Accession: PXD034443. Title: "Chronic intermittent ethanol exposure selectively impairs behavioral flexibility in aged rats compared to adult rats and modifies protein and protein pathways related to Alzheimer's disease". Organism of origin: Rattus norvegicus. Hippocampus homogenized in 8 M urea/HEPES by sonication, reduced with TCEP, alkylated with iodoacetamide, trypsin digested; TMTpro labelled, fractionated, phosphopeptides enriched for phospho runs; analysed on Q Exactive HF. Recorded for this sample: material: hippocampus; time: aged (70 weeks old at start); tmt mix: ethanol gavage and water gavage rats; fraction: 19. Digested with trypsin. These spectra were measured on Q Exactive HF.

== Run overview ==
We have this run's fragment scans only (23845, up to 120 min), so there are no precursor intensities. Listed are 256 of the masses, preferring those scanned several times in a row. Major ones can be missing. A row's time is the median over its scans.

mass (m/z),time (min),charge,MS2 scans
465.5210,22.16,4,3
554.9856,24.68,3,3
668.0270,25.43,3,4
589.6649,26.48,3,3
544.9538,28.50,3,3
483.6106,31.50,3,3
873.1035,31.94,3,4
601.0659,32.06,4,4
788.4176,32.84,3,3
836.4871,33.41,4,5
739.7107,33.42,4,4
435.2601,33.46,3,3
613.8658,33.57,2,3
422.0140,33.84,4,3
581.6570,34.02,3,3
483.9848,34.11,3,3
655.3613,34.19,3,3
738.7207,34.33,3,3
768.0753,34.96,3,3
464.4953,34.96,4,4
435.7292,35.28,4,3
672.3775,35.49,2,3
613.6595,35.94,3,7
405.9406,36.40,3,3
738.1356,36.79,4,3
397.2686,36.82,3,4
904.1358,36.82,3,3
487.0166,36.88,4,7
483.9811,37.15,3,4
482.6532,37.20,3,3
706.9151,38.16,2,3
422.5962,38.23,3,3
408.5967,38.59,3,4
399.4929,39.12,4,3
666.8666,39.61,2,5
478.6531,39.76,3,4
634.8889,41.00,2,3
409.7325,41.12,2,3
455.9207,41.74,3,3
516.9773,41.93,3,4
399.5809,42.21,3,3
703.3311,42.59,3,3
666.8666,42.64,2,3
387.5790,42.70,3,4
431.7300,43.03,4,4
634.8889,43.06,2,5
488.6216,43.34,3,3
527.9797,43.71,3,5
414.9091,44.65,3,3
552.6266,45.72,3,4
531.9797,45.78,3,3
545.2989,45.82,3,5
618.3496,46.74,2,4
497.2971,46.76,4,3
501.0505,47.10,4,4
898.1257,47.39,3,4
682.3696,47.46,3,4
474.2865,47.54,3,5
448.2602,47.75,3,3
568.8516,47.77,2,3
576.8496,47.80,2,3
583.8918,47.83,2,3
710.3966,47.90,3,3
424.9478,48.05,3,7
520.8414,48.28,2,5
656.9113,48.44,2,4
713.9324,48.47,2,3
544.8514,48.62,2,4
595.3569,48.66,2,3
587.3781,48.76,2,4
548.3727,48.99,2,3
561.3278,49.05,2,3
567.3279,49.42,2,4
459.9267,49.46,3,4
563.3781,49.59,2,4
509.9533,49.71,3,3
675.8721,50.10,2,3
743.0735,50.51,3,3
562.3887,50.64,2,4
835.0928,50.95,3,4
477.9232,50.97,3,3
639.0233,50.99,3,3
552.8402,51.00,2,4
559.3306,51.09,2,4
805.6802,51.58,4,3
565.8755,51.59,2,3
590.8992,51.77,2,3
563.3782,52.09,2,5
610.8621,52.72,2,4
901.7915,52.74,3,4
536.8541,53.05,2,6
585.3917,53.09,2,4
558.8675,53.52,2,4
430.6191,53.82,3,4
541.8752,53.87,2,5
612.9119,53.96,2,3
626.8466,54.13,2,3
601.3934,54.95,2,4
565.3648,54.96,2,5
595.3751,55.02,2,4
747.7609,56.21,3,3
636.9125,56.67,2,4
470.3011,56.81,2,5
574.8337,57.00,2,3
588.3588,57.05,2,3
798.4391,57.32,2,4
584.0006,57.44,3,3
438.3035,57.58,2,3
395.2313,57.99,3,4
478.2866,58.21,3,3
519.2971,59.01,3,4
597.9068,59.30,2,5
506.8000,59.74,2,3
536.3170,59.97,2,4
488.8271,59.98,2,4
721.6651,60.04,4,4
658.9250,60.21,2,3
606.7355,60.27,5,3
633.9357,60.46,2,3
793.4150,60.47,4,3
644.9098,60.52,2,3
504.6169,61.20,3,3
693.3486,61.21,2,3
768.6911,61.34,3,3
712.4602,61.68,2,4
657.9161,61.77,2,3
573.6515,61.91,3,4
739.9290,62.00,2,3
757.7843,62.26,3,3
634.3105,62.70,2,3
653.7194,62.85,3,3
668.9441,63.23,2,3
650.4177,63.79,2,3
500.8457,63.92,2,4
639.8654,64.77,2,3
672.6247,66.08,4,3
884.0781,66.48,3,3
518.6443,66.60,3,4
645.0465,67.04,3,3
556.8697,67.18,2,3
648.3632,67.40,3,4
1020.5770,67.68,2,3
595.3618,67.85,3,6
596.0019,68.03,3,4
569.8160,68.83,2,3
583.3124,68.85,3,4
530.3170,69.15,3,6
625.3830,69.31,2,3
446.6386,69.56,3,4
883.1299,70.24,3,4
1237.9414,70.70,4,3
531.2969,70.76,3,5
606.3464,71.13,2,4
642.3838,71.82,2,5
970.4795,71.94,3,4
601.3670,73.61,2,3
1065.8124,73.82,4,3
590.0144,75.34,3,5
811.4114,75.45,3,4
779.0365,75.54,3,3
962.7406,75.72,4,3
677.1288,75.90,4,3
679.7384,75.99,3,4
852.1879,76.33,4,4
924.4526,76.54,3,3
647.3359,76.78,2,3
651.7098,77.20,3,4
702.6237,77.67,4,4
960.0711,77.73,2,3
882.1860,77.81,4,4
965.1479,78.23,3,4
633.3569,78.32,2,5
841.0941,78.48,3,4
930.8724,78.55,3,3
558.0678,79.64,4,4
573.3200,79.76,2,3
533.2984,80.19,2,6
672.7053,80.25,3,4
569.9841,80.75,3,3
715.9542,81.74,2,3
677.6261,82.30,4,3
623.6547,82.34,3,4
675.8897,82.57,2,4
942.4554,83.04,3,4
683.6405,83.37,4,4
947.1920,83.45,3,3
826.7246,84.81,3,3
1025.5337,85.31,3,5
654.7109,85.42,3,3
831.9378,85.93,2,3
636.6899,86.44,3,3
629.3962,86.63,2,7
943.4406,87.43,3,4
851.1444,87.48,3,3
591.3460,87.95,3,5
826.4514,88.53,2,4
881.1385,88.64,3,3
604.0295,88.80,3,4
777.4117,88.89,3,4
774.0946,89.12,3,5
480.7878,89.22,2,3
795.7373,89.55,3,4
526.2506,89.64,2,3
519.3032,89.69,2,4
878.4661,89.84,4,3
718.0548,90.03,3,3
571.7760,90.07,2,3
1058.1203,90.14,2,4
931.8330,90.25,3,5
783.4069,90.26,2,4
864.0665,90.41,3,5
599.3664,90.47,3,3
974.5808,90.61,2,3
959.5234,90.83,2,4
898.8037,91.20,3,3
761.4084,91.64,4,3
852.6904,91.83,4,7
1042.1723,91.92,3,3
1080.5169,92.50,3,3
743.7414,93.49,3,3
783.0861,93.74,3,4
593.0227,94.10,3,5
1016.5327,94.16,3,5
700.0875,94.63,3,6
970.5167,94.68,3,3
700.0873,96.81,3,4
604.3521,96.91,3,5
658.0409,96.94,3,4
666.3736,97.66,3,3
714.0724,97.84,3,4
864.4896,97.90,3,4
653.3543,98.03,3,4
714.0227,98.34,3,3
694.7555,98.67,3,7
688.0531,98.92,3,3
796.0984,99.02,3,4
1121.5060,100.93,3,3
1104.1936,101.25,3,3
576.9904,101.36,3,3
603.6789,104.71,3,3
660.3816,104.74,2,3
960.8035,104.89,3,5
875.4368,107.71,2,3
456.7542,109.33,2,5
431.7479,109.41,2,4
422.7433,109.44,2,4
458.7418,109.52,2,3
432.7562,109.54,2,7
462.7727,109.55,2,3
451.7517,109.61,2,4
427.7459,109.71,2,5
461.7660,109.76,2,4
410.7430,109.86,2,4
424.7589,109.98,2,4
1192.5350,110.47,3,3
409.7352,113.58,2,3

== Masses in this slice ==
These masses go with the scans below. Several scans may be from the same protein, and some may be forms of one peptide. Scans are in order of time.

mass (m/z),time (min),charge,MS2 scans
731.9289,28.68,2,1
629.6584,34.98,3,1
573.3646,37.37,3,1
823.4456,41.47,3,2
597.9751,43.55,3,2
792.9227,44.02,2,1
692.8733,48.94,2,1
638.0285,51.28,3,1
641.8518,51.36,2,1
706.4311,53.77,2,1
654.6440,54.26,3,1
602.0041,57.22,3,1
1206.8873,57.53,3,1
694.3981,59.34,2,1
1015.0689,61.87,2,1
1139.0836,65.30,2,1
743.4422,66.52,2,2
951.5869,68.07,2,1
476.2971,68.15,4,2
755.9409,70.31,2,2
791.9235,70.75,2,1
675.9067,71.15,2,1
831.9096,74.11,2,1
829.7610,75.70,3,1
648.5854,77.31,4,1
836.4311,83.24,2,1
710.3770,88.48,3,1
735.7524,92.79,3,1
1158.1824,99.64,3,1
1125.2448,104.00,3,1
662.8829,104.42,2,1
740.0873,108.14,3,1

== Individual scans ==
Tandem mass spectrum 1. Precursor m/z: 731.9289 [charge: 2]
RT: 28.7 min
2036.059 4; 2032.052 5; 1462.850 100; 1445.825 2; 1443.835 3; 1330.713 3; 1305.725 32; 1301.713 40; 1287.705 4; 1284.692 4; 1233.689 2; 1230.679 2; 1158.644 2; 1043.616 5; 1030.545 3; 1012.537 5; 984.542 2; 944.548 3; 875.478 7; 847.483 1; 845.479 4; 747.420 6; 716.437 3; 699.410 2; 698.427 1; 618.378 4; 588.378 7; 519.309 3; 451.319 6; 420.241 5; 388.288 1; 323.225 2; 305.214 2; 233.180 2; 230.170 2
Peak annotations: 451.319 y1 | 588.378 y2 | 716.437 y3 | 845.479 y4 | 944.548 y5 | 1043.616 y6 | 420.241 b1 | 519.309 b2 | 618.378 b3 | 747.420 b4 | 875.478 b5 | 1012.537 b6 | 698.427 y3-H2O | 699.410 y3-NH3 | 847.483 a5 | 984.542 a6 | 1462.850 prec | 305.214 whole tag
Best match: (tmtpro)-DVVEQHK(tmtpro) - secure

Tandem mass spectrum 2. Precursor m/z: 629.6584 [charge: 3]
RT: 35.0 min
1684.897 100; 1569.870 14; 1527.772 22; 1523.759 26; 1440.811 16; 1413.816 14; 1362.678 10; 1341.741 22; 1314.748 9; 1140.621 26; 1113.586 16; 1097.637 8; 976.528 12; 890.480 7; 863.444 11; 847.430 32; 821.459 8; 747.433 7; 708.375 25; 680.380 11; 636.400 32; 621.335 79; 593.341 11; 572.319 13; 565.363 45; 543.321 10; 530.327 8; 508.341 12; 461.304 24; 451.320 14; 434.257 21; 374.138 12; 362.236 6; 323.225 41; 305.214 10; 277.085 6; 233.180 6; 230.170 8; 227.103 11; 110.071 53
Peak annotations: 451.320 y1 | 508.341 y2 | 565.363 y3 | 636.400 y4 | 362.236 b1 | 461.304 b2 | 621.335 b3 | 847.430 b5 | 747.433 y5-NH3 | 593.341 a3 | 374.138 PEM(ox) internal | 305.214 whole tag
Best match: (tmtpro)-GVC(cam)PEM(ox)EQAGGK(tmtpro) - secure

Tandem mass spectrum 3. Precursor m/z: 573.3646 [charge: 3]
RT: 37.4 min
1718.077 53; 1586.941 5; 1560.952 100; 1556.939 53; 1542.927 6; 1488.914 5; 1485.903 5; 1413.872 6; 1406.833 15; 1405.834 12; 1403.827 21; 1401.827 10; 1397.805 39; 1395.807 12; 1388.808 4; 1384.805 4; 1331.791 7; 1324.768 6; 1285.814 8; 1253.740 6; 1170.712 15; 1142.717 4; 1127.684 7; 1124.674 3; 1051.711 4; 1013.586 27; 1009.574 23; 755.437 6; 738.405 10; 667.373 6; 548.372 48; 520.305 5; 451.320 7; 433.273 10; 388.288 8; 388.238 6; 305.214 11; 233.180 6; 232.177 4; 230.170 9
Peak annotations: 451.320 y1 | 548.372 y2 | 1051.711 y4 | 1285.814 y6 | 433.273 b1 | 520.305 b2 | 667.373 b3 | 738.405 b4 | 1170.712 b5 | 1142.717 a5 | 1718.077 prec | 305.214 whole tag
Best match: (tmtpro)-QSFAK(tmtpro)PK(tmtpro) - secure

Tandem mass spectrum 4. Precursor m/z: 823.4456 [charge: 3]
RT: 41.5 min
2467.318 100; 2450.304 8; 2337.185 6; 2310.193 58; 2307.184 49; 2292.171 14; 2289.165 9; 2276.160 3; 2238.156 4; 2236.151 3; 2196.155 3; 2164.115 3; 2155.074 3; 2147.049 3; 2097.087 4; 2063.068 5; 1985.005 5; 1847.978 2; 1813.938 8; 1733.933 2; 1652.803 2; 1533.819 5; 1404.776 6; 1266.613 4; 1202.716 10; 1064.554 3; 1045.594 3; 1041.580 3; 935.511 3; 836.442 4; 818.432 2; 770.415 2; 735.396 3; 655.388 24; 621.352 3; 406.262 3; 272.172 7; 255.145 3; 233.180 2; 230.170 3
Peak annotations: 272.172 y2 | 655.388 y6 | 770.415 y7 | 1202.716 y8 | 1404.776 y10 | 1533.819 y11 | 1733.933 y13 | 1847.978 y14 | 2063.068 y16 | 406.262 b1 | 621.352 b3 | 735.396 b4 | 836.442 b5 | 935.511 b6 | 1064.554 b7 | 1266.613 b9 | 1813.938 b11 | 1985.005 b13 | 255.145 y2-NH3 | 818.432 b5-H2O
Best match: (tmtpro)-TSQNTVESDK(tmtpro)DGNLVPR - secure

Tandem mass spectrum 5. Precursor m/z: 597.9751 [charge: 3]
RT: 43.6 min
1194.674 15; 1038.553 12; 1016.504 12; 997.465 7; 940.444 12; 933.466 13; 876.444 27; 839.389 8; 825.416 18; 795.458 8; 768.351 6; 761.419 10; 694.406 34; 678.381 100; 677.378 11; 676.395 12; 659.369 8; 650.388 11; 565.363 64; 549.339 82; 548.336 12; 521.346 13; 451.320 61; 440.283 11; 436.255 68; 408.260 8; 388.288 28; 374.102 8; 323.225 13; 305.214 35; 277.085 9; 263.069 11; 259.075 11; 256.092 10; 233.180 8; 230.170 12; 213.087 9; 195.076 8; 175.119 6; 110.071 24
Peak annotations: 451.320 y1 | 565.363 y2 | 694.406 y3 | 795.458 y4 | 436.255 b1 | 549.339 b2 | 678.381 b3 | 825.416 b4 | 940.444 b5 | 997.465 b6 | 548.336 y2-NH3 | 676.395 y3-H2O | 677.378 y3-NH3 | 761.419 b4-CH4SO | 876.444 b5-CH4SO | 933.466 b6-CH4SO | 408.260 a1 | 521.346 a2 | 650.388 a3 | 259.075 EM(ox)-H2O internal | 263.069 M(ox)D internal | 277.085 EM(ox) internal | 305.214 whole tag
Best match: (tmtpro)-MIEM(ox)DGTENK(tmtpro) - secure

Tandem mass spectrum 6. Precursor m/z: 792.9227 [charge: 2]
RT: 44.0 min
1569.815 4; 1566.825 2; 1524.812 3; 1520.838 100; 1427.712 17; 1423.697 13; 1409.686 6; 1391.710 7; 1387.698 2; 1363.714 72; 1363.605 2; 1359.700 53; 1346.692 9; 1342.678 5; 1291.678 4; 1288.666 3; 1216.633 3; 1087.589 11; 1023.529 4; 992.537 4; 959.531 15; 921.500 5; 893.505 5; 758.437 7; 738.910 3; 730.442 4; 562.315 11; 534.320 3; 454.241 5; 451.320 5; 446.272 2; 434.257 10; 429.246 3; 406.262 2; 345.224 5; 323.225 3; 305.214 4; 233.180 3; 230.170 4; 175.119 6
Peak annotations: 175.119 y1 | 345.224 y3 | 446.272 y4 | 1023.529 y9 | 434.257 b1 | 562.315 b2 | 758.437 b4 | 921.500 b5 | 992.537 b6 | 429.246 y4-NH3 | 959.531 y9-CH4SO | 1087.589 y10-CH4SO | 406.262 a1 | 534.320 a2 | 730.442 a4 | 893.505 a5 | 305.214 whole tag
Best match: (tmtpro)-EQPVYAM(ox)TGLR - probable

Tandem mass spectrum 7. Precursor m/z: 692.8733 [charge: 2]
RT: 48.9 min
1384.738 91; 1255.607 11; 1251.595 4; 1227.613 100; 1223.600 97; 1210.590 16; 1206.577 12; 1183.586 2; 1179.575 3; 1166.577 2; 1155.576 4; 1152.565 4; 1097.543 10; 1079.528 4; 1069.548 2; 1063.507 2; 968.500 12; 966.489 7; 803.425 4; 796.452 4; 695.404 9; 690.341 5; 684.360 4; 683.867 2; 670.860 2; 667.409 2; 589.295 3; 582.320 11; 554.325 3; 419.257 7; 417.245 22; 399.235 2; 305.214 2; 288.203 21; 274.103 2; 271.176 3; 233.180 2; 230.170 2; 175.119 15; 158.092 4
Peak annotations: 175.119 y1 | 288.203 y2 | 417.245 y3 | 589.295 y5 | 690.341 y6 | 803.425 y7 | 966.489 y8 | 419.257 b1 | 582.320 b2 | 695.404 b3 | 796.452 b4 | 968.500 b6 | 1097.543 b7 | 158.092 y1-NH3 | 271.176 y2-NH3 | 399.235 y3-H2O | 1079.528 b7-H2O | 554.325 a2 | 667.409 a3 | 1069.548 a7 | 683.867 prec-H2O++ | 684.360 prec-NH3++ | 1384.738 prec | 274.103 TGD internal | 305.214 whole tag
Best match: (tmtpro)-NYITGDELR - secure

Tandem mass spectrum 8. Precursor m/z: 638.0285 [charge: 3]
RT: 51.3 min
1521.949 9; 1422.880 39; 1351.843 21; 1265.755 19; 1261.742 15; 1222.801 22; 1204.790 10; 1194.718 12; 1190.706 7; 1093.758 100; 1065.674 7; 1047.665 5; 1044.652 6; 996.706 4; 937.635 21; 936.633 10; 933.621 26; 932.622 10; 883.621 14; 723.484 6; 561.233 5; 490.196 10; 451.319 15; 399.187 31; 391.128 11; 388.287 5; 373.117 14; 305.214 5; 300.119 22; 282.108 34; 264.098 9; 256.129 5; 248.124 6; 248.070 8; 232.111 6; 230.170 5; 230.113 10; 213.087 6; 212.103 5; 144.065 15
Peak annotations: 451.319 y1 | 883.621 y2 | 996.706 y3 | 1093.758 y4 | 1222.801 y5 | 1351.843 y6 | 1422.880 y7 | 1521.949 y8 | 144.065 b1 | 391.128 b3 | 490.196 b4 | 561.233 b5 | 1204.790 y5-H2O | 213.087 b2-H2O | 373.117 b3-H2O | 248.070 SC(cam) internal | 305.214 whole tag
Best match: (ac)-TSC(cam)VAEEPIK(tmtpro)K(tmtpro) - secure

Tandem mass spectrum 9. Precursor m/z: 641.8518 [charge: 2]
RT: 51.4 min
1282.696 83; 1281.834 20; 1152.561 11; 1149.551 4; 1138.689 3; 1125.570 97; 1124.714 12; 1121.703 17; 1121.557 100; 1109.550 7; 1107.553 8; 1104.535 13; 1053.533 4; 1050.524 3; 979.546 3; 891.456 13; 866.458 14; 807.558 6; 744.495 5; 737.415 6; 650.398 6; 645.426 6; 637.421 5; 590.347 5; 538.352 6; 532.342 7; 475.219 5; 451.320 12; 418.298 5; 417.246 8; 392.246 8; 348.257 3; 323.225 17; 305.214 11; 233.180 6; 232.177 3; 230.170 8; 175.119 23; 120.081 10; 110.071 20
Peak annotations: 175.119 y1 | 417.246 y3 | 891.456 y7 | 392.246 b1 | 590.347 b3 | 737.415 b4 | 866.458 b5 | 979.546 b6 | 1282.696 prec | 120.081 Imm-F | 305.214 whole tag
Best match: (tmtpro)-SPTFELER - secure

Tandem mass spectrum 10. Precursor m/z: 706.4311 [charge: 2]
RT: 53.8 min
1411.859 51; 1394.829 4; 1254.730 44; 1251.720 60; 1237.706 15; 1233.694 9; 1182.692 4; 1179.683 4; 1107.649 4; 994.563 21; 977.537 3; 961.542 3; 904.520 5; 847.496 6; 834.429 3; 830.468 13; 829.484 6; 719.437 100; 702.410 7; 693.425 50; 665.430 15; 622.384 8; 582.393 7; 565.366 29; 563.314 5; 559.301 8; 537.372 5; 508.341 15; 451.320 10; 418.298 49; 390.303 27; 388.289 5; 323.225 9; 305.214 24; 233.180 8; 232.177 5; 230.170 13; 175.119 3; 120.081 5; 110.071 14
Peak annotations: 451.320 y1 | 508.341 y2 | 622.384 y3 | 719.437 y4 | 847.496 y5 | 994.563 y6 | 418.298 b1 | 565.366 b2 | 693.425 b3 | 904.520 b5 | 961.542 b6 | 702.410 y4-NH3 | 830.468 y5-NH3 | 977.537 y6-NH3 | 390.303 a1 | 537.372 a2 | 665.430 a3 | 1411.859 prec | 120.081 Imm-F | 305.214 whole tag
Best match: (tmtpro)-IFQPNGK(tmtpro) - secure

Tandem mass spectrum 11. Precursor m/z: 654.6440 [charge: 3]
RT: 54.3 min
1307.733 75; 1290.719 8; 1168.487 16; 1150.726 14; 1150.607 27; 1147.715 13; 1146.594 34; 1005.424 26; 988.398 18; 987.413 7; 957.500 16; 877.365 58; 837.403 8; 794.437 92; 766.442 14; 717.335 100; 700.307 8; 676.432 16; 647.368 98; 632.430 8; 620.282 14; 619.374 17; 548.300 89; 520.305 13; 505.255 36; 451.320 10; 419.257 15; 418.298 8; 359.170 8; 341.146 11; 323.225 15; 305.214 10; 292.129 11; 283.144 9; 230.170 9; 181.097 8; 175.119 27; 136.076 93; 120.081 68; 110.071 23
Peak annotations: 175.119 y1 | 505.255 y4 | 620.282 y5 | 717.335 y6 | 359.170 y6++ | 877.365 y7 | 1005.424 y8 | 1168.487 y9 | 419.257 b1 | 548.300 b2 | 647.368 b3 | 794.437 b4 | 957.500 b5 | 700.307 y6-NH3 | 987.413 y8-H2O | 988.398 y8-NH3 | 520.305 a2 | 619.374 a3 | 766.442 a4 | 292.129 YQ internal | 341.146 PDQ internal | 120.081 Imm-F | 136.076 Imm-Y | 305.214 whole tag
Best match: (tmtpro)-NEVFYQC(cam)PDQMAR - secure

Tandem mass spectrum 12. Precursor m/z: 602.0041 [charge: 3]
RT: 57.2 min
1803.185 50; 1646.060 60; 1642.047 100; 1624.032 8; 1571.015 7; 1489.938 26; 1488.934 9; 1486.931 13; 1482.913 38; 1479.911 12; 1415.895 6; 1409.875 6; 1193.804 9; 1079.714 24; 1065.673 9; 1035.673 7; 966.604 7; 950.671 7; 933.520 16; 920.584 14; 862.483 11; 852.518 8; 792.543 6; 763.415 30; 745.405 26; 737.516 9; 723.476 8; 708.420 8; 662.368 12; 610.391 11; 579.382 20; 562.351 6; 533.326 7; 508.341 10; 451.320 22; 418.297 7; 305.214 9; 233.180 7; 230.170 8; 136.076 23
Peak annotations: 451.320 y1 | 579.382 y2 | 708.420 y3 | 418.297 b1 | 533.326 b2 | 662.368 b3 | 763.415 b4 | 862.483 b5 | 933.520 b6 | 562.351 y2-NH3 | 745.405 b4-H2O | 136.076 Imm-Y | 305.214 whole tag
Best match: (tmtpro)-LDETVAYEQK(tmtpro) - secure

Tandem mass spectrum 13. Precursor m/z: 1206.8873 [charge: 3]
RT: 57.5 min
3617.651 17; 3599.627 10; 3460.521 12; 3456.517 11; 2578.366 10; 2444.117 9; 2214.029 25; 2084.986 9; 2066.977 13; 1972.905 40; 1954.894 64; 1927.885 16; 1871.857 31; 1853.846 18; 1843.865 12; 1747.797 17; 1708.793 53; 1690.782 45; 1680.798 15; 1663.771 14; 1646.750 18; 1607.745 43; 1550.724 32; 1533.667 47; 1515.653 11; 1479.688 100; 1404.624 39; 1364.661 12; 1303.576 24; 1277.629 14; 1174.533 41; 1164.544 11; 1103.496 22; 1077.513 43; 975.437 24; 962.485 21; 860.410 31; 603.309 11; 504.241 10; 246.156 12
Peak annotations: 246.156 y2 | 504.241 y4 | 603.309 y5 | 860.410 y7 | 975.437 y8 | 1103.496 y9 | 1174.533 y10 | 1303.576 y11 | 1404.624 y12 | 1533.667 y13 | 1646.750 y14 | 1747.797 y15 | 1515.653 y27++ | 962.485 b5 | 1077.513 b6 | 1164.544 b7 | 1277.629 b8 | 1364.661 b9 | 1479.688 b10 | 1550.724 b11 | 1607.745 b12 | 1708.793 b13 | 1871.857 b14 | 1972.905 b15 | 1690.782 b13-H2O | 1853.846 b14-H2O | 1954.894 b15-H2O | 1680.798 a13 | 1843.865 a14
Best match: (tmtpro)-RQEEDDSLSDAGTYTIETEAQDQEVEEAR - secure

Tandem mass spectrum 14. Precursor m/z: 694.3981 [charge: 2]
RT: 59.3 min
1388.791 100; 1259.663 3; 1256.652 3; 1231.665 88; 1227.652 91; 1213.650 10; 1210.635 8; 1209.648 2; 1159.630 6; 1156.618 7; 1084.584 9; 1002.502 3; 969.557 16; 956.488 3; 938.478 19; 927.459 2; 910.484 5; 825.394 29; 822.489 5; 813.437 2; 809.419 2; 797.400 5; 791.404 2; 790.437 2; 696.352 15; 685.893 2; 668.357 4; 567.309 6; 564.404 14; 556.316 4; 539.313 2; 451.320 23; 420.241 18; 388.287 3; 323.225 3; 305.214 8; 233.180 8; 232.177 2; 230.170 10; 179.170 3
Peak annotations: -
Best match: unknown

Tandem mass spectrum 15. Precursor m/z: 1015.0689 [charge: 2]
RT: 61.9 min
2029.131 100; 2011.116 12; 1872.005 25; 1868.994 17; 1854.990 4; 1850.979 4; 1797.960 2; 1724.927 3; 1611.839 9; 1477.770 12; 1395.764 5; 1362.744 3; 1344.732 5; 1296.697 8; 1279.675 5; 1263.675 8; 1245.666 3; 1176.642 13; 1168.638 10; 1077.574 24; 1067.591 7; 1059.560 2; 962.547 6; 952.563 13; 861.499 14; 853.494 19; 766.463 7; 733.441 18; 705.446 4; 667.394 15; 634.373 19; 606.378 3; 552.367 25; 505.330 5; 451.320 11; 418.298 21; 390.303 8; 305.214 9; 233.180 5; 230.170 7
Peak annotations: 451.320 y1 | 552.367 y2 | 667.394 y3 | 766.463 y4 | 853.494 y5 | 952.563 y6 | 1067.591 y7 | 1168.638 y8 | 1296.697 y9 | 1395.764 y10 | 1611.839 y12 | 418.298 b1 | 505.330 b2 | 634.373 b3 | 733.441 b4 | 861.499 b5 | 962.547 b6 | 1077.574 b7 | 1176.642 b8 | 1263.675 b9 | 1362.744 b10 | 1477.770 b11 | 1279.675 y9-NH3 | 1059.560 b7-H2O | 1245.666 b9-H2O | 1344.732 b10-H2O | 390.303 a1 | 606.378 a3 | 705.446 a4 | 2029.131 prec | 305.214 whole tag
Best match: (tmtpro)-ISEVQTDVSVDTK(tmtpro) - secure

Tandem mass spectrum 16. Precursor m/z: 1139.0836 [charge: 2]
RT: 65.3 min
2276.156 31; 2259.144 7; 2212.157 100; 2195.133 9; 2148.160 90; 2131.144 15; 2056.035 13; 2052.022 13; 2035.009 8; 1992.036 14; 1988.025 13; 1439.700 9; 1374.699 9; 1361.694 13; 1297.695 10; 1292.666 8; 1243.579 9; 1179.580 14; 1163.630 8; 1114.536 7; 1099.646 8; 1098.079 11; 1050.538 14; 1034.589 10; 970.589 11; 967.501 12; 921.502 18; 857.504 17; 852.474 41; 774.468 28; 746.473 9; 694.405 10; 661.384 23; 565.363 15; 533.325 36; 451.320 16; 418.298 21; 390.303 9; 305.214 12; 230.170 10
Relative to scan 5, this peptide measures about 485.25 Da heavier. Recurring here: scan 5's y1, y2 and y3. Shifted by that mass: that scan's b1 to 921.502 (b5 here), b2 to 1034.589 (b6 here), b3 to 1163.630 (b7 here).
Peak annotations: 451.320 y1 | 565.363 y2 | 694.405 y3 | 852.474 y5 | 967.501 y6 | 1114.536 y7 | 1243.579 y8 | 418.298 b1 | 533.325 b2 | 661.384 b3 | 774.468 b4 | 921.502 b5 | 1034.589 b6 | 1163.630 b7 | 1050.538 y7-CH4SO | 1179.580 y8-CH4SO | 1439.700 y10-CH4SO | 857.504 b5-CH4SO | 970.589 b6-CH4SO | 1292.666 b8-H2O | 1361.694 b9-CH4SO | 390.303 a1 | 746.473 a4 | 305.214 whole tag
Best match: (tmtpro)-IDQLM(ox)IEM(ox)DGTENK(tmtpro) - secure

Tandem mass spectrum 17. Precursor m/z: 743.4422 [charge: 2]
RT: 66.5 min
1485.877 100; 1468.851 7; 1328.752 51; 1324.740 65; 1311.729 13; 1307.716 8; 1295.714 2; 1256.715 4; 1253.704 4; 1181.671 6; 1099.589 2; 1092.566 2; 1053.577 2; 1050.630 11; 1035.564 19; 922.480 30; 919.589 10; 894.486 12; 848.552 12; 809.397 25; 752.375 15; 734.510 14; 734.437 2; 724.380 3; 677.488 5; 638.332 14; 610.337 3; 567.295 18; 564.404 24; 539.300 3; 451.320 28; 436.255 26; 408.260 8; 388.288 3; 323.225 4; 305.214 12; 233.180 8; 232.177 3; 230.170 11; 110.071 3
Peak annotations: 451.320 y1 | 564.404 y2 | 677.488 y3 | 734.510 y4 | 848.552 y5 | 919.589 y6 | 1050.630 y7 | 436.255 b1 | 567.295 b2 | 638.332 b3 | 752.375 b4 | 809.397 b5 | 922.480 b6 | 1035.564 b7 | 408.260 a1 | 539.300 a2 | 610.337 a3 | 724.380 a4 | 894.486 a6 | 734.437 prec-H2O++ | 1485.877 prec | 305.214 whole tag
Best match: (tmtpro)-MMANGILK(tmtpro) - secure

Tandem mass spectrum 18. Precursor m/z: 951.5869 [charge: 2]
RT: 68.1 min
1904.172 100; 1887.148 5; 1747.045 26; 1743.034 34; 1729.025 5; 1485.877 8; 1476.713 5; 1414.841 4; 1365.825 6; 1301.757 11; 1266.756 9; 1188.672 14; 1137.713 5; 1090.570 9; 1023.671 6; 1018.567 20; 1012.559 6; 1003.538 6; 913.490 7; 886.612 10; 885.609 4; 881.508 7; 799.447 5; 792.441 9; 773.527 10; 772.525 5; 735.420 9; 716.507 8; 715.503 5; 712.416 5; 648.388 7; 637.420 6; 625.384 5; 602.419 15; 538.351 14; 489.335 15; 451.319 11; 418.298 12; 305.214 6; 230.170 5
Peak annotations: 451.319 y1 | 538.351 y2 | 637.420 y3 | 418.298 b1 | 489.335 b2 | 602.419 b3 | 715.503 b4 | 772.525 b5 | 885.609 b6 | 305.214 whole tag
Best match: (tmtpro)-LAILGIHNEVSK(tmtpro) - secure

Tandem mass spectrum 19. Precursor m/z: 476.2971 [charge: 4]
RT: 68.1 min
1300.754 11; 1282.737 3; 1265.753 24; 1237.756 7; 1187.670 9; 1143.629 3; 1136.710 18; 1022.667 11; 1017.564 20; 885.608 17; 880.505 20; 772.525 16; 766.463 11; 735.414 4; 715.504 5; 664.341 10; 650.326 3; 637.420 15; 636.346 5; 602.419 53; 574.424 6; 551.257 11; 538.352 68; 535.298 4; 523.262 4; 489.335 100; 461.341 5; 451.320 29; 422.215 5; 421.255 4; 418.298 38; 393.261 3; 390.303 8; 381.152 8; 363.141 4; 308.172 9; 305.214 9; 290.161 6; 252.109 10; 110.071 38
The same neutral mass as scan 18, in a different charge state and at about the same time. Shared peaks include scan 18's b2, b3, b4, b5, b6, y1, y2 and y3.
Peak annotations: 451.320 y1 | 538.352 y2 | 637.420 y3 | 766.463 y4 | 880.505 y5 | 1017.564 y6 | 1187.670 y8 | 1300.754 y9 | 418.298 b1 | 489.335 b2 | 602.419 b3 | 715.504 b4 | 772.525 b5 | 885.608 b6 | 1022.667 b7 | 1136.710 b8 | 1265.753 b9 | 1282.737 y9-H2O | 390.303 a1 | 461.341 a2 | 574.424 a3 | 1237.756 a9 | 252.109 HN internal | 308.172 GIH internal | 363.141 HNE-H2O internal | 381.152 HNE internal | 421.255 LGIH internal | 422.215 GIHN internal | 110.071 Imm-H | 305.214 whole tag
Best match: (tmtpro)-LAILGIHNEVSK(tmtpro) - secure

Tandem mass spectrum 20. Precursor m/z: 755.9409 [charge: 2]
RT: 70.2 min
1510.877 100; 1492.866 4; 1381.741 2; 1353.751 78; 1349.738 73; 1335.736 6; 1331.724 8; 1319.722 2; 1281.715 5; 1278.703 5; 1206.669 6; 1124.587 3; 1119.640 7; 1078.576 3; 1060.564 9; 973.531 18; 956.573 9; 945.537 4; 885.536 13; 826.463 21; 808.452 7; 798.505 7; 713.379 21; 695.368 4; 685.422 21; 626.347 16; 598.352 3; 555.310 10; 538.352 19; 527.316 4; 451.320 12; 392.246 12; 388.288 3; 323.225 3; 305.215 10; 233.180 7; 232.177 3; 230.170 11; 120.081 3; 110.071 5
Peak annotations: 451.320 y1 | 538.352 y2 | 685.422 y3 | 798.505 y4 | 885.536 y5 | 956.573 y6 | 1119.640 y7 | 392.246 b1 | 555.310 b2 | 626.347 b3 | 713.379 b4 | 826.463 b5 | 973.531 b6 | 1060.564 b7 | 695.368 b4-H2O | 808.452 b5-H2O | 527.316 a2 | 598.352 a3 | 945.537 a6 | 1510.877 prec | 120.081 Imm-F | 305.215 whole tag
Best match: (tmtpro)-SYASLFSK(tmtpro) - secure

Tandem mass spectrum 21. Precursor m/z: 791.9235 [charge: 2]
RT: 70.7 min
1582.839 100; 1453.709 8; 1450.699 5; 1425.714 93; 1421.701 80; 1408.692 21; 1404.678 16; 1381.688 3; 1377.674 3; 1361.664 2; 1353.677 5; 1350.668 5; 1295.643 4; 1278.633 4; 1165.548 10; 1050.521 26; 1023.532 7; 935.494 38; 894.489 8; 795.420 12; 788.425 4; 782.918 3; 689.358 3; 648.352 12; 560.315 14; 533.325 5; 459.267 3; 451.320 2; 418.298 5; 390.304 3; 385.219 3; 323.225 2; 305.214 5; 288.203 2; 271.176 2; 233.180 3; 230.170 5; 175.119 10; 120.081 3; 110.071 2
Peak annotations: 175.119 y1 | 288.203 y2 | 459.267 y4 | 560.315 y5 | 689.358 y6 | 788.425 y7 | 935.494 y8 | 1050.521 y9 | 1165.548 y10 | 418.298 b1 | 533.325 b2 | 648.352 b3 | 795.420 b4 | 894.489 b5 | 1023.532 b6 | 1295.643 b9 | 271.176 y2-NH3 | 385.219 y3-NH3 | 390.304 a1 | 782.918 prec-H2O++ | 1582.839 prec | 120.081 Imm-F | 305.214 whole tag
Best match: (tmtpro)-LDDFVETGNIR - secure

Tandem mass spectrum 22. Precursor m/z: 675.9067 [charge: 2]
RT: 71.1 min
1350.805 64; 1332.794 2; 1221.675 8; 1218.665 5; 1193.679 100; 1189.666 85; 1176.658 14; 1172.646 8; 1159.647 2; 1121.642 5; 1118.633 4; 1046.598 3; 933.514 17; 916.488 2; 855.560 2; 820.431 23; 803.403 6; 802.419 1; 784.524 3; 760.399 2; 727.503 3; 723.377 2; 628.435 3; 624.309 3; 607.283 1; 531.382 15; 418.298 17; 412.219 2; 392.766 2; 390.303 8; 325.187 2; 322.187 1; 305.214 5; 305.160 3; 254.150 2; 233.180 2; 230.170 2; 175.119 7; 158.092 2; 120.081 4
Peak annotations: 175.119 y1 | 322.187 y2 | 624.309 y6 | 723.377 y7 | 820.431 y8 | 933.514 y9 | 418.298 b1 | 531.382 b2 | 628.435 b3 | 727.503 b4 | 784.524 b5 | 855.560 b6 | 158.092 y1-NH3 | 305.160 y2-NH3 | 607.283 y6-NH3 | 802.419 y8-H2O | 803.403 y8-NH3 | 916.488 y9-NH3 | 390.303 a1 | 1350.805 prec | 254.150 PVG internal | 325.187 PVGA internal | 412.219 PVGAS internal | 120.081 Imm-F | 305.214 whole tag
Best match: (tmtpro)-ILPVGASSFR - secure

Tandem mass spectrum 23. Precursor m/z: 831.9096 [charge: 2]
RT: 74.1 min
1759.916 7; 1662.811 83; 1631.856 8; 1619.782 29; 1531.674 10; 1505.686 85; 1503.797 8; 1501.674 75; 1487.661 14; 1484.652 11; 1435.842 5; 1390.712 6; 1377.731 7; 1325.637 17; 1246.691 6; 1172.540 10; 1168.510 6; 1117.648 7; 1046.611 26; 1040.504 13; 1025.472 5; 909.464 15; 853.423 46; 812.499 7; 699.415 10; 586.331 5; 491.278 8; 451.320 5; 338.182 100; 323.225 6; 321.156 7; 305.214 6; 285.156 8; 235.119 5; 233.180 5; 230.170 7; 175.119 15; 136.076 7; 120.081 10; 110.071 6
Peak annotations: 175.119 y1 | 338.182 y2 | 853.423 y7 | 1025.472 y9 | 1172.540 y10 | 491.278 b2 | 909.464 b6 | 1040.504 b7 | 1325.637 b10 | 321.156 y2-NH3 | 1662.811 prec | 120.081 Imm-F | 136.076 Imm-Y | 305.214 whole tag
Best match: (tmtpro)-GEFGDVMLGDYR - secure

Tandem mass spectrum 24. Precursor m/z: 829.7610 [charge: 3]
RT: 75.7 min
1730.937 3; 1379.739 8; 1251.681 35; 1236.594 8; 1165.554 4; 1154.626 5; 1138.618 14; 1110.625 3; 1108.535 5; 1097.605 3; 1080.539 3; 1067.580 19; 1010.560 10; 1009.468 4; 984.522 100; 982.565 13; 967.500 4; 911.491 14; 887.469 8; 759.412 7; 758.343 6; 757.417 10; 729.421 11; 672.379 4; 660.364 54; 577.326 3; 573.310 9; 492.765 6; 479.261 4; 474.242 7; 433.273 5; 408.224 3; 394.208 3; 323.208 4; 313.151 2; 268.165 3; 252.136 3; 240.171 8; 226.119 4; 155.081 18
Peak annotations: 474.242 y6 | 573.310 y7 | 672.379 y8 | 759.412 y9 | 887.469 y11 | 984.522 y12 | 492.765 y12++ | 1097.605 y13 | 1154.626 y14 | 1251.681 y15 | 1379.739 y17 | 433.273 b1 | 577.326 b3 | 758.343 b4 | 1009.468 b7 | 1108.535 b8 | 1165.554 b9 | 1236.594 b10 | 967.500 y12-NH3 | 660.364 b4-H3PO4 | 757.417 b5-H3PO4 | 911.491 b7-H3PO4 | 1010.560 b8-H3PO4 | 1067.580 b9-H3PO4 | 1138.618 b10-H3PO4 | 1080.539 a8 | 155.081 PG internal | 226.119 GAP internal | 252.136 PPG internal | 268.165 PGI internal | 313.151 PGAS internal | 408.224 PPGVG internal | 479.261 PPGVGA internal
Best match: (tmtpro)-QSGT(ph)PPGVGAPGIPGASVVGGAGGR - probable

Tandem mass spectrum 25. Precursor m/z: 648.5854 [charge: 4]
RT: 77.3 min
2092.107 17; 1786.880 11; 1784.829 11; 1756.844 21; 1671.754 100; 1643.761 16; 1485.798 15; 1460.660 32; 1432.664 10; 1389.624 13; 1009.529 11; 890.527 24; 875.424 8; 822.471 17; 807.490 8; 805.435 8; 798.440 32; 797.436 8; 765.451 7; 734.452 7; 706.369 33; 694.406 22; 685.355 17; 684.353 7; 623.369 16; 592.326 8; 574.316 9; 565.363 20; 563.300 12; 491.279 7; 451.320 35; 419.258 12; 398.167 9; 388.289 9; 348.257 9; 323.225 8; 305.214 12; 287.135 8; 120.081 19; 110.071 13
Peak annotations: 451.320 y1 | 565.363 y2 | 694.406 y3 | 807.490 y4 | 1786.880 y14 | 491.279 b2 | 592.326 b3 | 706.369 b4 | 805.435 b5 | 1389.624 b11 | 1460.660 b12 | 1671.754 b14 | 1784.829 b15 | 574.316 b3-H2O | 1432.664 a12 | 1643.761 a14 | 1756.844 a15 | 287.135 ATN internal | 120.081 Imm-F | 305.214 whole tag
Best match: (tmtpro)-DATNVGDEGGFAPNILENK(tmtpro) with a sodium ion in place of a proton (+21.982 Da) (unlocalised) - probable

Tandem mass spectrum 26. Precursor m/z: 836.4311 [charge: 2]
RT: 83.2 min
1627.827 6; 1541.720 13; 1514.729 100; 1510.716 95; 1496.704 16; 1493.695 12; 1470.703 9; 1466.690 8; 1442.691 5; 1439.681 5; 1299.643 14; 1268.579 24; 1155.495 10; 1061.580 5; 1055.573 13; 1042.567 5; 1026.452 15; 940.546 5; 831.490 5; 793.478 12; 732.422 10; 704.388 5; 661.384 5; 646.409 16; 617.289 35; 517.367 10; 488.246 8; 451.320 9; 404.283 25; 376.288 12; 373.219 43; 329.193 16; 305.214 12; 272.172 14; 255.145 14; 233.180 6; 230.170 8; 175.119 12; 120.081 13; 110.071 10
Peak annotations: 175.119 y1 | 272.172 y2 | 373.219 y3 | 488.246 y4 | 617.289 y5 | 1026.452 y8 | 1155.495 y9 | 1268.579 y10 | 404.283 b1 | 517.367 b2 | 646.409 b3 | 793.478 b4 | 940.546 b5 | 1055.573 b6 | 1299.643 b8 | 255.145 y2-NH3 | 376.288 a1 | 120.081 Imm-F | 305.214 whole tag
Best match: (tmtpro)-VIEFFDEDTPR - secure

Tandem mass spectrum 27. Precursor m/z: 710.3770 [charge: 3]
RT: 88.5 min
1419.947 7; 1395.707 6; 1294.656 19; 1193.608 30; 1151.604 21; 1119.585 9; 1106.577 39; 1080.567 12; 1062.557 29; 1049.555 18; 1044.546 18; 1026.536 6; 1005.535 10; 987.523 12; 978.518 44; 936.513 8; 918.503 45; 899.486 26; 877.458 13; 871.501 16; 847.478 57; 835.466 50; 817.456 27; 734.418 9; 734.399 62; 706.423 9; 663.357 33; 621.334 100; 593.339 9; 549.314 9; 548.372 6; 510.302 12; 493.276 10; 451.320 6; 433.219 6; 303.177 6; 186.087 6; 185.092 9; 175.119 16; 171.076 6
Peak annotations: 175.119 y1 | 303.177 y2 | 549.314 y4 | 663.357 y5 | 734.399 y6 | 847.478 y7 | 978.518 y8 | 1049.555 y9 | 1106.577 y10 | 1193.608 y11 | 1294.656 y12 | 493.276 b2 | 621.334 b3 | 734.418 b4 | 835.466 b5 | 936.513 b6 | 1080.567 b8 | 1151.604 b9 | 433.219 y3-NH3 | 817.456 b5-H2O | 918.503 b6-H2O | 1005.535 b7-H2O | 1062.557 b8-H2O | 593.339 a3 | 706.423 a4 | 186.087 GQ internal
Best match: (tmtpro)-MGQLTTSGAMLANVFQR - secure

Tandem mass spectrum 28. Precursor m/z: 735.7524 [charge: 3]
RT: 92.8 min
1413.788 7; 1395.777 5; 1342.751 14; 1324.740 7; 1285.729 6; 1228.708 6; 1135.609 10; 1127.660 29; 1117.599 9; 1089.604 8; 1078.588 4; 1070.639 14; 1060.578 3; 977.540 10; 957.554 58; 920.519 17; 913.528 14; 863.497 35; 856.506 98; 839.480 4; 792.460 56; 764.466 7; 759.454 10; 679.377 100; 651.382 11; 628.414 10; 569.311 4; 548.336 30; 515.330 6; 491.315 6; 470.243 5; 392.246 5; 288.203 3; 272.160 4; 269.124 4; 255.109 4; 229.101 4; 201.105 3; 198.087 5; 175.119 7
Peak annotations: 175.119 y1 | 288.203 y2 | 515.330 y4 | 628.414 y5 | 759.454 y6 | 856.506 y7 | 957.554 y8 | 1070.639 y9 | 1127.660 y10 | 1228.708 y11 | 1285.729 y12 | 1342.751 y13 | 1413.788 y14 | 392.246 b1 | 491.315 b2 | 548.336 b3 | 679.377 b4 | 792.460 b5 | 863.497 b6 | 920.519 b7 | 977.540 b8 | 1078.588 b9 | 1135.609 b10 | 839.480 y7-NH3 | 1324.740 y13-H2O | 1395.777 y14-H2O | 1060.578 b9-H2O | 1117.599 b10-H2O | 651.382 a4 | 764.466 a5 | 201.105 PM-CO internal | 229.101 PM internal | 272.160 TGI internal | 470.243 PMLQ internal | 569.311 PMLQV internal
Best match: (tmtpro)-SVGMIAGGTGITPMLQVIR - secure

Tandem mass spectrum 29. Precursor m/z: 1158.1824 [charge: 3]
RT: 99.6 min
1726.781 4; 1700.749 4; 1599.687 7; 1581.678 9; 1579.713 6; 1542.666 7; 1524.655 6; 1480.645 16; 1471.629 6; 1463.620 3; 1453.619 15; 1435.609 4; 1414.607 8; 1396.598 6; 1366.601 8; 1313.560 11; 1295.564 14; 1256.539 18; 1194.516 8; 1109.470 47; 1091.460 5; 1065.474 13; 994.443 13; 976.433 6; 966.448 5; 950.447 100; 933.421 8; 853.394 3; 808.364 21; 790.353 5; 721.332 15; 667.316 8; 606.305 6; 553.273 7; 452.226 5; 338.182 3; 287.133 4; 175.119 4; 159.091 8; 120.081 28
Peak annotations: 175.119 y1 | 338.182 y2 | 452.226 y3 | 553.273 y4 | 667.316 y5 | 853.394 y6 | 950.447 y7 | 1065.474 y8 | 1194.516 y9 | 1295.564 y10 | 1366.601 y11 | 1480.645 y12 | 1579.713 y13 | 790.353 y13++ | 1726.781 y14 | 606.305 b3 | 721.332 b4 | 808.364 b5 | 994.443 b6 | 1109.470 b7 | 1256.539 b8 | 1313.560 b9 | 1414.607 b10 | 1471.629 b11 | 1542.666 b12 | 1599.687 b13 | 933.421 y7-NH3 | 1463.620 y12-NH3 | 976.433 b6-H2O | 1091.460 b7-H2O | 1396.598 b10-H2O | 1453.619 b11-H2O | 1524.655 b12-H2O | 1581.678 b13-H2O | 966.448 a6 | 287.133 NAT internal | 120.081 Imm-F | 159.091 Imm-W
Best match: (tmtpro)-GEDDSWDFGTGAGFFVNATEDPWNTNYR - secure

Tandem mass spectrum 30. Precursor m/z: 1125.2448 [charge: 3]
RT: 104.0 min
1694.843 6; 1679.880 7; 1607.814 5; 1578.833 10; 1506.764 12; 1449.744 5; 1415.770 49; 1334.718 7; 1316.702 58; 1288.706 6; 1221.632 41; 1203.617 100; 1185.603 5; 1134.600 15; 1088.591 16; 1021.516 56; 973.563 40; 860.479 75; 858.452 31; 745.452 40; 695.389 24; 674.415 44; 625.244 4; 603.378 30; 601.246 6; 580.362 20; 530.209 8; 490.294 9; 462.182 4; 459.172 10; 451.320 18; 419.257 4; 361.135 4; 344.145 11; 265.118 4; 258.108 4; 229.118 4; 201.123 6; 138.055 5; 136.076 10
Peak annotations: 451.320 y1 | 580.362 y2 | 695.389 y3 | 858.452 y4 | 1021.516 y5 | 1134.600 y6 | 1221.632 y7 | 1334.718 y8 | 1449.744 y9 | 1506.764 y10 | 1607.814 y11 | 1694.843 y12 | 419.257 b1 | 490.294 b2 | 603.378 b3 | 674.415 b4 | 745.452 b5 | 860.479 b6 | 973.563 b7 | 1088.591 b8 | 1203.617 b9 | 1316.702 b10 | 1415.770 b11 | 1578.833 b12 | 1679.880 b13 | 1185.603 b9-H2O | 1288.706 a10 | 201.123 IS internal | 229.118 DI internal | 258.108 AAD internal | 265.118 YT internal | 344.145 DID internal | 361.135 STGD internal | 459.172 DIDD internal | 136.076 Imm-Y
Best match: (tmtpro)-NALAADIDDIVYTSTGDISIYYDEK(tmtpro) - secure

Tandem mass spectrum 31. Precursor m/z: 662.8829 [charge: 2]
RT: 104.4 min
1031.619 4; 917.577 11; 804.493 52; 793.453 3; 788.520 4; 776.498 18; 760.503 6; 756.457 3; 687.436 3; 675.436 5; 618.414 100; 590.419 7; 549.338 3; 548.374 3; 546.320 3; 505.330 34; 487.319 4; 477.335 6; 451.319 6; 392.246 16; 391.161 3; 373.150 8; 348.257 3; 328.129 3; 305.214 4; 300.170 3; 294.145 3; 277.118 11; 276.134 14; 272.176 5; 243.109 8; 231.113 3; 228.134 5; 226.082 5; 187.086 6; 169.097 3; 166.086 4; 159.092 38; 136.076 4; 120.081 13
Peak annotations: 166.086 y1 | 294.145 y2 | 392.246 b1 | 505.330 b2 | 618.414 b3 | 804.493 b4 | 917.577 b5 | 1031.619 b6 | 276.134 y2-H2O | 277.118 y2-NH3 | 391.161 y3-NH3 | 487.319 b2-H2O | 477.335 a2 | 590.419 a3 | 776.498 a4 | 228.134 LN internal | 243.109 NQ internal | 272.176 LW-CO internal | 300.170 LW internal | 120.081 Imm-F | 159.092 Imm-W | 305.214 whole tag
Best match: (tmtpro)-SILWLNQF - secure

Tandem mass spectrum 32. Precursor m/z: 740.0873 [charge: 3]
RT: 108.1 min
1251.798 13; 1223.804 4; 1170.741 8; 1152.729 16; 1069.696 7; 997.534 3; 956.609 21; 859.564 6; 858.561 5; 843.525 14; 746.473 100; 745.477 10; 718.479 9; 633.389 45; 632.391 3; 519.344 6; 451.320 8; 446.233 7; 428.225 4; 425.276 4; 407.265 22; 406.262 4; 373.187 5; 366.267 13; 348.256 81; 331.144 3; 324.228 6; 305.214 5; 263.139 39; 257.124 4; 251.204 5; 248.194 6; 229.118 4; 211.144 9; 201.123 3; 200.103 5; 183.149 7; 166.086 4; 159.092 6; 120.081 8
Peak annotations: 166.086 y1 | 263.139 y2 | 406.262 b1 | 519.344 b2 | 633.389 b3 | 746.473 b4 | 843.525 b5 | 956.609 b6 | 1069.696 b7 | 1170.741 b8 | 373.187 y3-H2O | 1152.729 b8-H2O | 1251.798 b9-H2O | 718.479 a4 | 183.149 IP-CO internal | 200.103 AQ internal | 201.123 TV internal | 211.144 IP internal | 229.118 VE internal | 257.124 QQ internal | 324.228 IPL internal | 331.144 MAQ internal | 425.276 PLLT internal | 120.081 Imm-F | 305.214 whole tag
Best match: (tmtpro)-TINIPLLTVVEMAQQPF - secure

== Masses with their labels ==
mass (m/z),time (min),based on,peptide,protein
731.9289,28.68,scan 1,(tmtpro)-DVVEQHK(tmtpro),Trim2 (or a close relative)
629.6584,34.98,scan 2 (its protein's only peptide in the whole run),(tmtpro)-GVC(cam)PEM(ox)EQAGGK(tmtpro),Grm7 (rests on one peptide)
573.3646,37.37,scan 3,(tmtpro)-QSFAK(tmtpro)PK(tmtpro),Twf1
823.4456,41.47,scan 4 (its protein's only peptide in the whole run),(tmtpro)-TSQNTVESDK(tmtpro)DGNLVPR,Kalrn (or a close relative) (rests on one peptide)
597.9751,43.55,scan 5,(tmtpro)-MIEM(ox)DGTENK(tmtpro),Eno1
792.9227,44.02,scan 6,(tmtpro)-EQPVYAM(ox)TGLR,Agk
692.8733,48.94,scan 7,(tmtpro)-NYITGDELR,Actn1
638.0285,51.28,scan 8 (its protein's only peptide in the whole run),(ac)-TSC(cam)VAEEPIK(tmtpro)K(tmtpro),Aspa (rests on one peptide)
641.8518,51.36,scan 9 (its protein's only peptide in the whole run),(tmtpro)-SPTFELER,Scrn3 (rests on one peptide)
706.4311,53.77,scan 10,(tmtpro)-IFQPNGK(tmtpro),Trim2
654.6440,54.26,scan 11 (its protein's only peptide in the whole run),(tmtpro)-NEVFYQC(cam)PDQMAR,Fbxo3 (rests on one peptide)
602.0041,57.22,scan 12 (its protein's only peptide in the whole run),(tmtpro)-LDETVAYEQK(tmtpro),Arhgap25 (rests on one peptide)
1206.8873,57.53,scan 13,(tmtpro)-RQEEDDSLSDAGTYTIETEAQDQEVEEAR,Cep170b
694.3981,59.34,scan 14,unknown,-
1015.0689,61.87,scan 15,(tmtpro)-ISEVQTDVSVDTK(tmtpro),Twf1
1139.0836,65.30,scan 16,(tmtpro)-IDQLM(ox)IEM(ox)DGTENK(tmtpro),Eno1
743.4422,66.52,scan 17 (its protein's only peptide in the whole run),(tmtpro)-MMANGILK(tmtpro),Ahcy (rests on one peptide)
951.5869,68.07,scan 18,(tmtpro)-LAILGIHNEVSK(tmtpro),Actn1
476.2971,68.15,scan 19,(tmtpro)-LAILGIHNEVSK(tmtpro),Actn1
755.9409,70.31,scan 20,(tmtpro)-SYASLFSK(tmtpro),Uba2
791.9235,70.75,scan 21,(tmtpro)-LDDFVETGNIR,Scarb2
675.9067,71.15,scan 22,(tmtpro)-ILPVGASSFR,Eno1
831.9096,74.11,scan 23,(tmtpro)-GEFGDVMLGDYR,Csk
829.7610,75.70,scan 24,(tmtpro)-QSGT(ph)PPGVGAPGIPGASVVGGAGGR,Relch
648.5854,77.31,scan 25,(tmtpro)-DATNVGDEGGFAPNILENK(tmtpro) + a sodium ion in place of a proton (+21.982 Da) (site open),Eno1
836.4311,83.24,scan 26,(tmtpro)-VIEFFDEDTPR,Cep170b
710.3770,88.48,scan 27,(tmtpro)-MGQLTTSGAMLANVFQR,Relch
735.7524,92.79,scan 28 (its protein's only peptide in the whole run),(tmtpro)-SVGMIAGGTGITPMLQVIR,Cyb5r3 (rests on one peptide)
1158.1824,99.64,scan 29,(tmtpro)-GEDDSWDFGTGAGFFVNATEDPWNTNYR,Esd
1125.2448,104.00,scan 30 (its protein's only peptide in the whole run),(tmtpro)-NALAADIDDIVYTSTGDISIYYDEK(tmtpro),Maip1 (rests on one peptide)
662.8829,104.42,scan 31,(tmtpro)-SILWLNQF,Bltp3b
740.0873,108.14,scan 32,(tmtpro)-TINIPLLTVVEMAQQPF,Scarb2

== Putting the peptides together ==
- Scans 1 and 10: 2 peptides of Tripartite motif-containing protein 2 (Trim2, D3ZQG6). These scans cover residues 156-162 and 601-607 of its 744 residues. 1 of the peptides could also come from a close relative.
- Scans 3 and 15: 2 peptides of Twinfilin-1 (Twf1, Q5RJR2). These scans cover residues 159-171 and 321-327 of its 350 residues.
- Scans 5, 16, 22 and 25: 4 peptides of Alpha-enolase (Eno1, P04764). These scans cover residues 90-103, 170-179 and 203-221 of its 434 residues.
- Scans 7, 18 and 19: 2 peptides of Alpha-actinin-1 (Actn1, Q9Z1P2). These scans cover residues 566-577 and 841-849 of its 892 residues.
- Scans 13 and 26: 2 peptides of Centrosomal protein 170B (Cep170b, D4A1G8). These scans cover residues 405-415 and 555-583 of its 1575 residues.
- Scans 21 and 32: 2 peptides of Lysosome membrane protein 2 (Scarb2, P27615). These scans cover residues 135-151 and 392-402 of its 478 residues.
- Scans 24 and 27: 2 peptides of RAB11-binding protein RELCH (Relch, A0A8I5ZRA1). These scans cover residues 140-164 and 1208-1224 of its 1226 residues.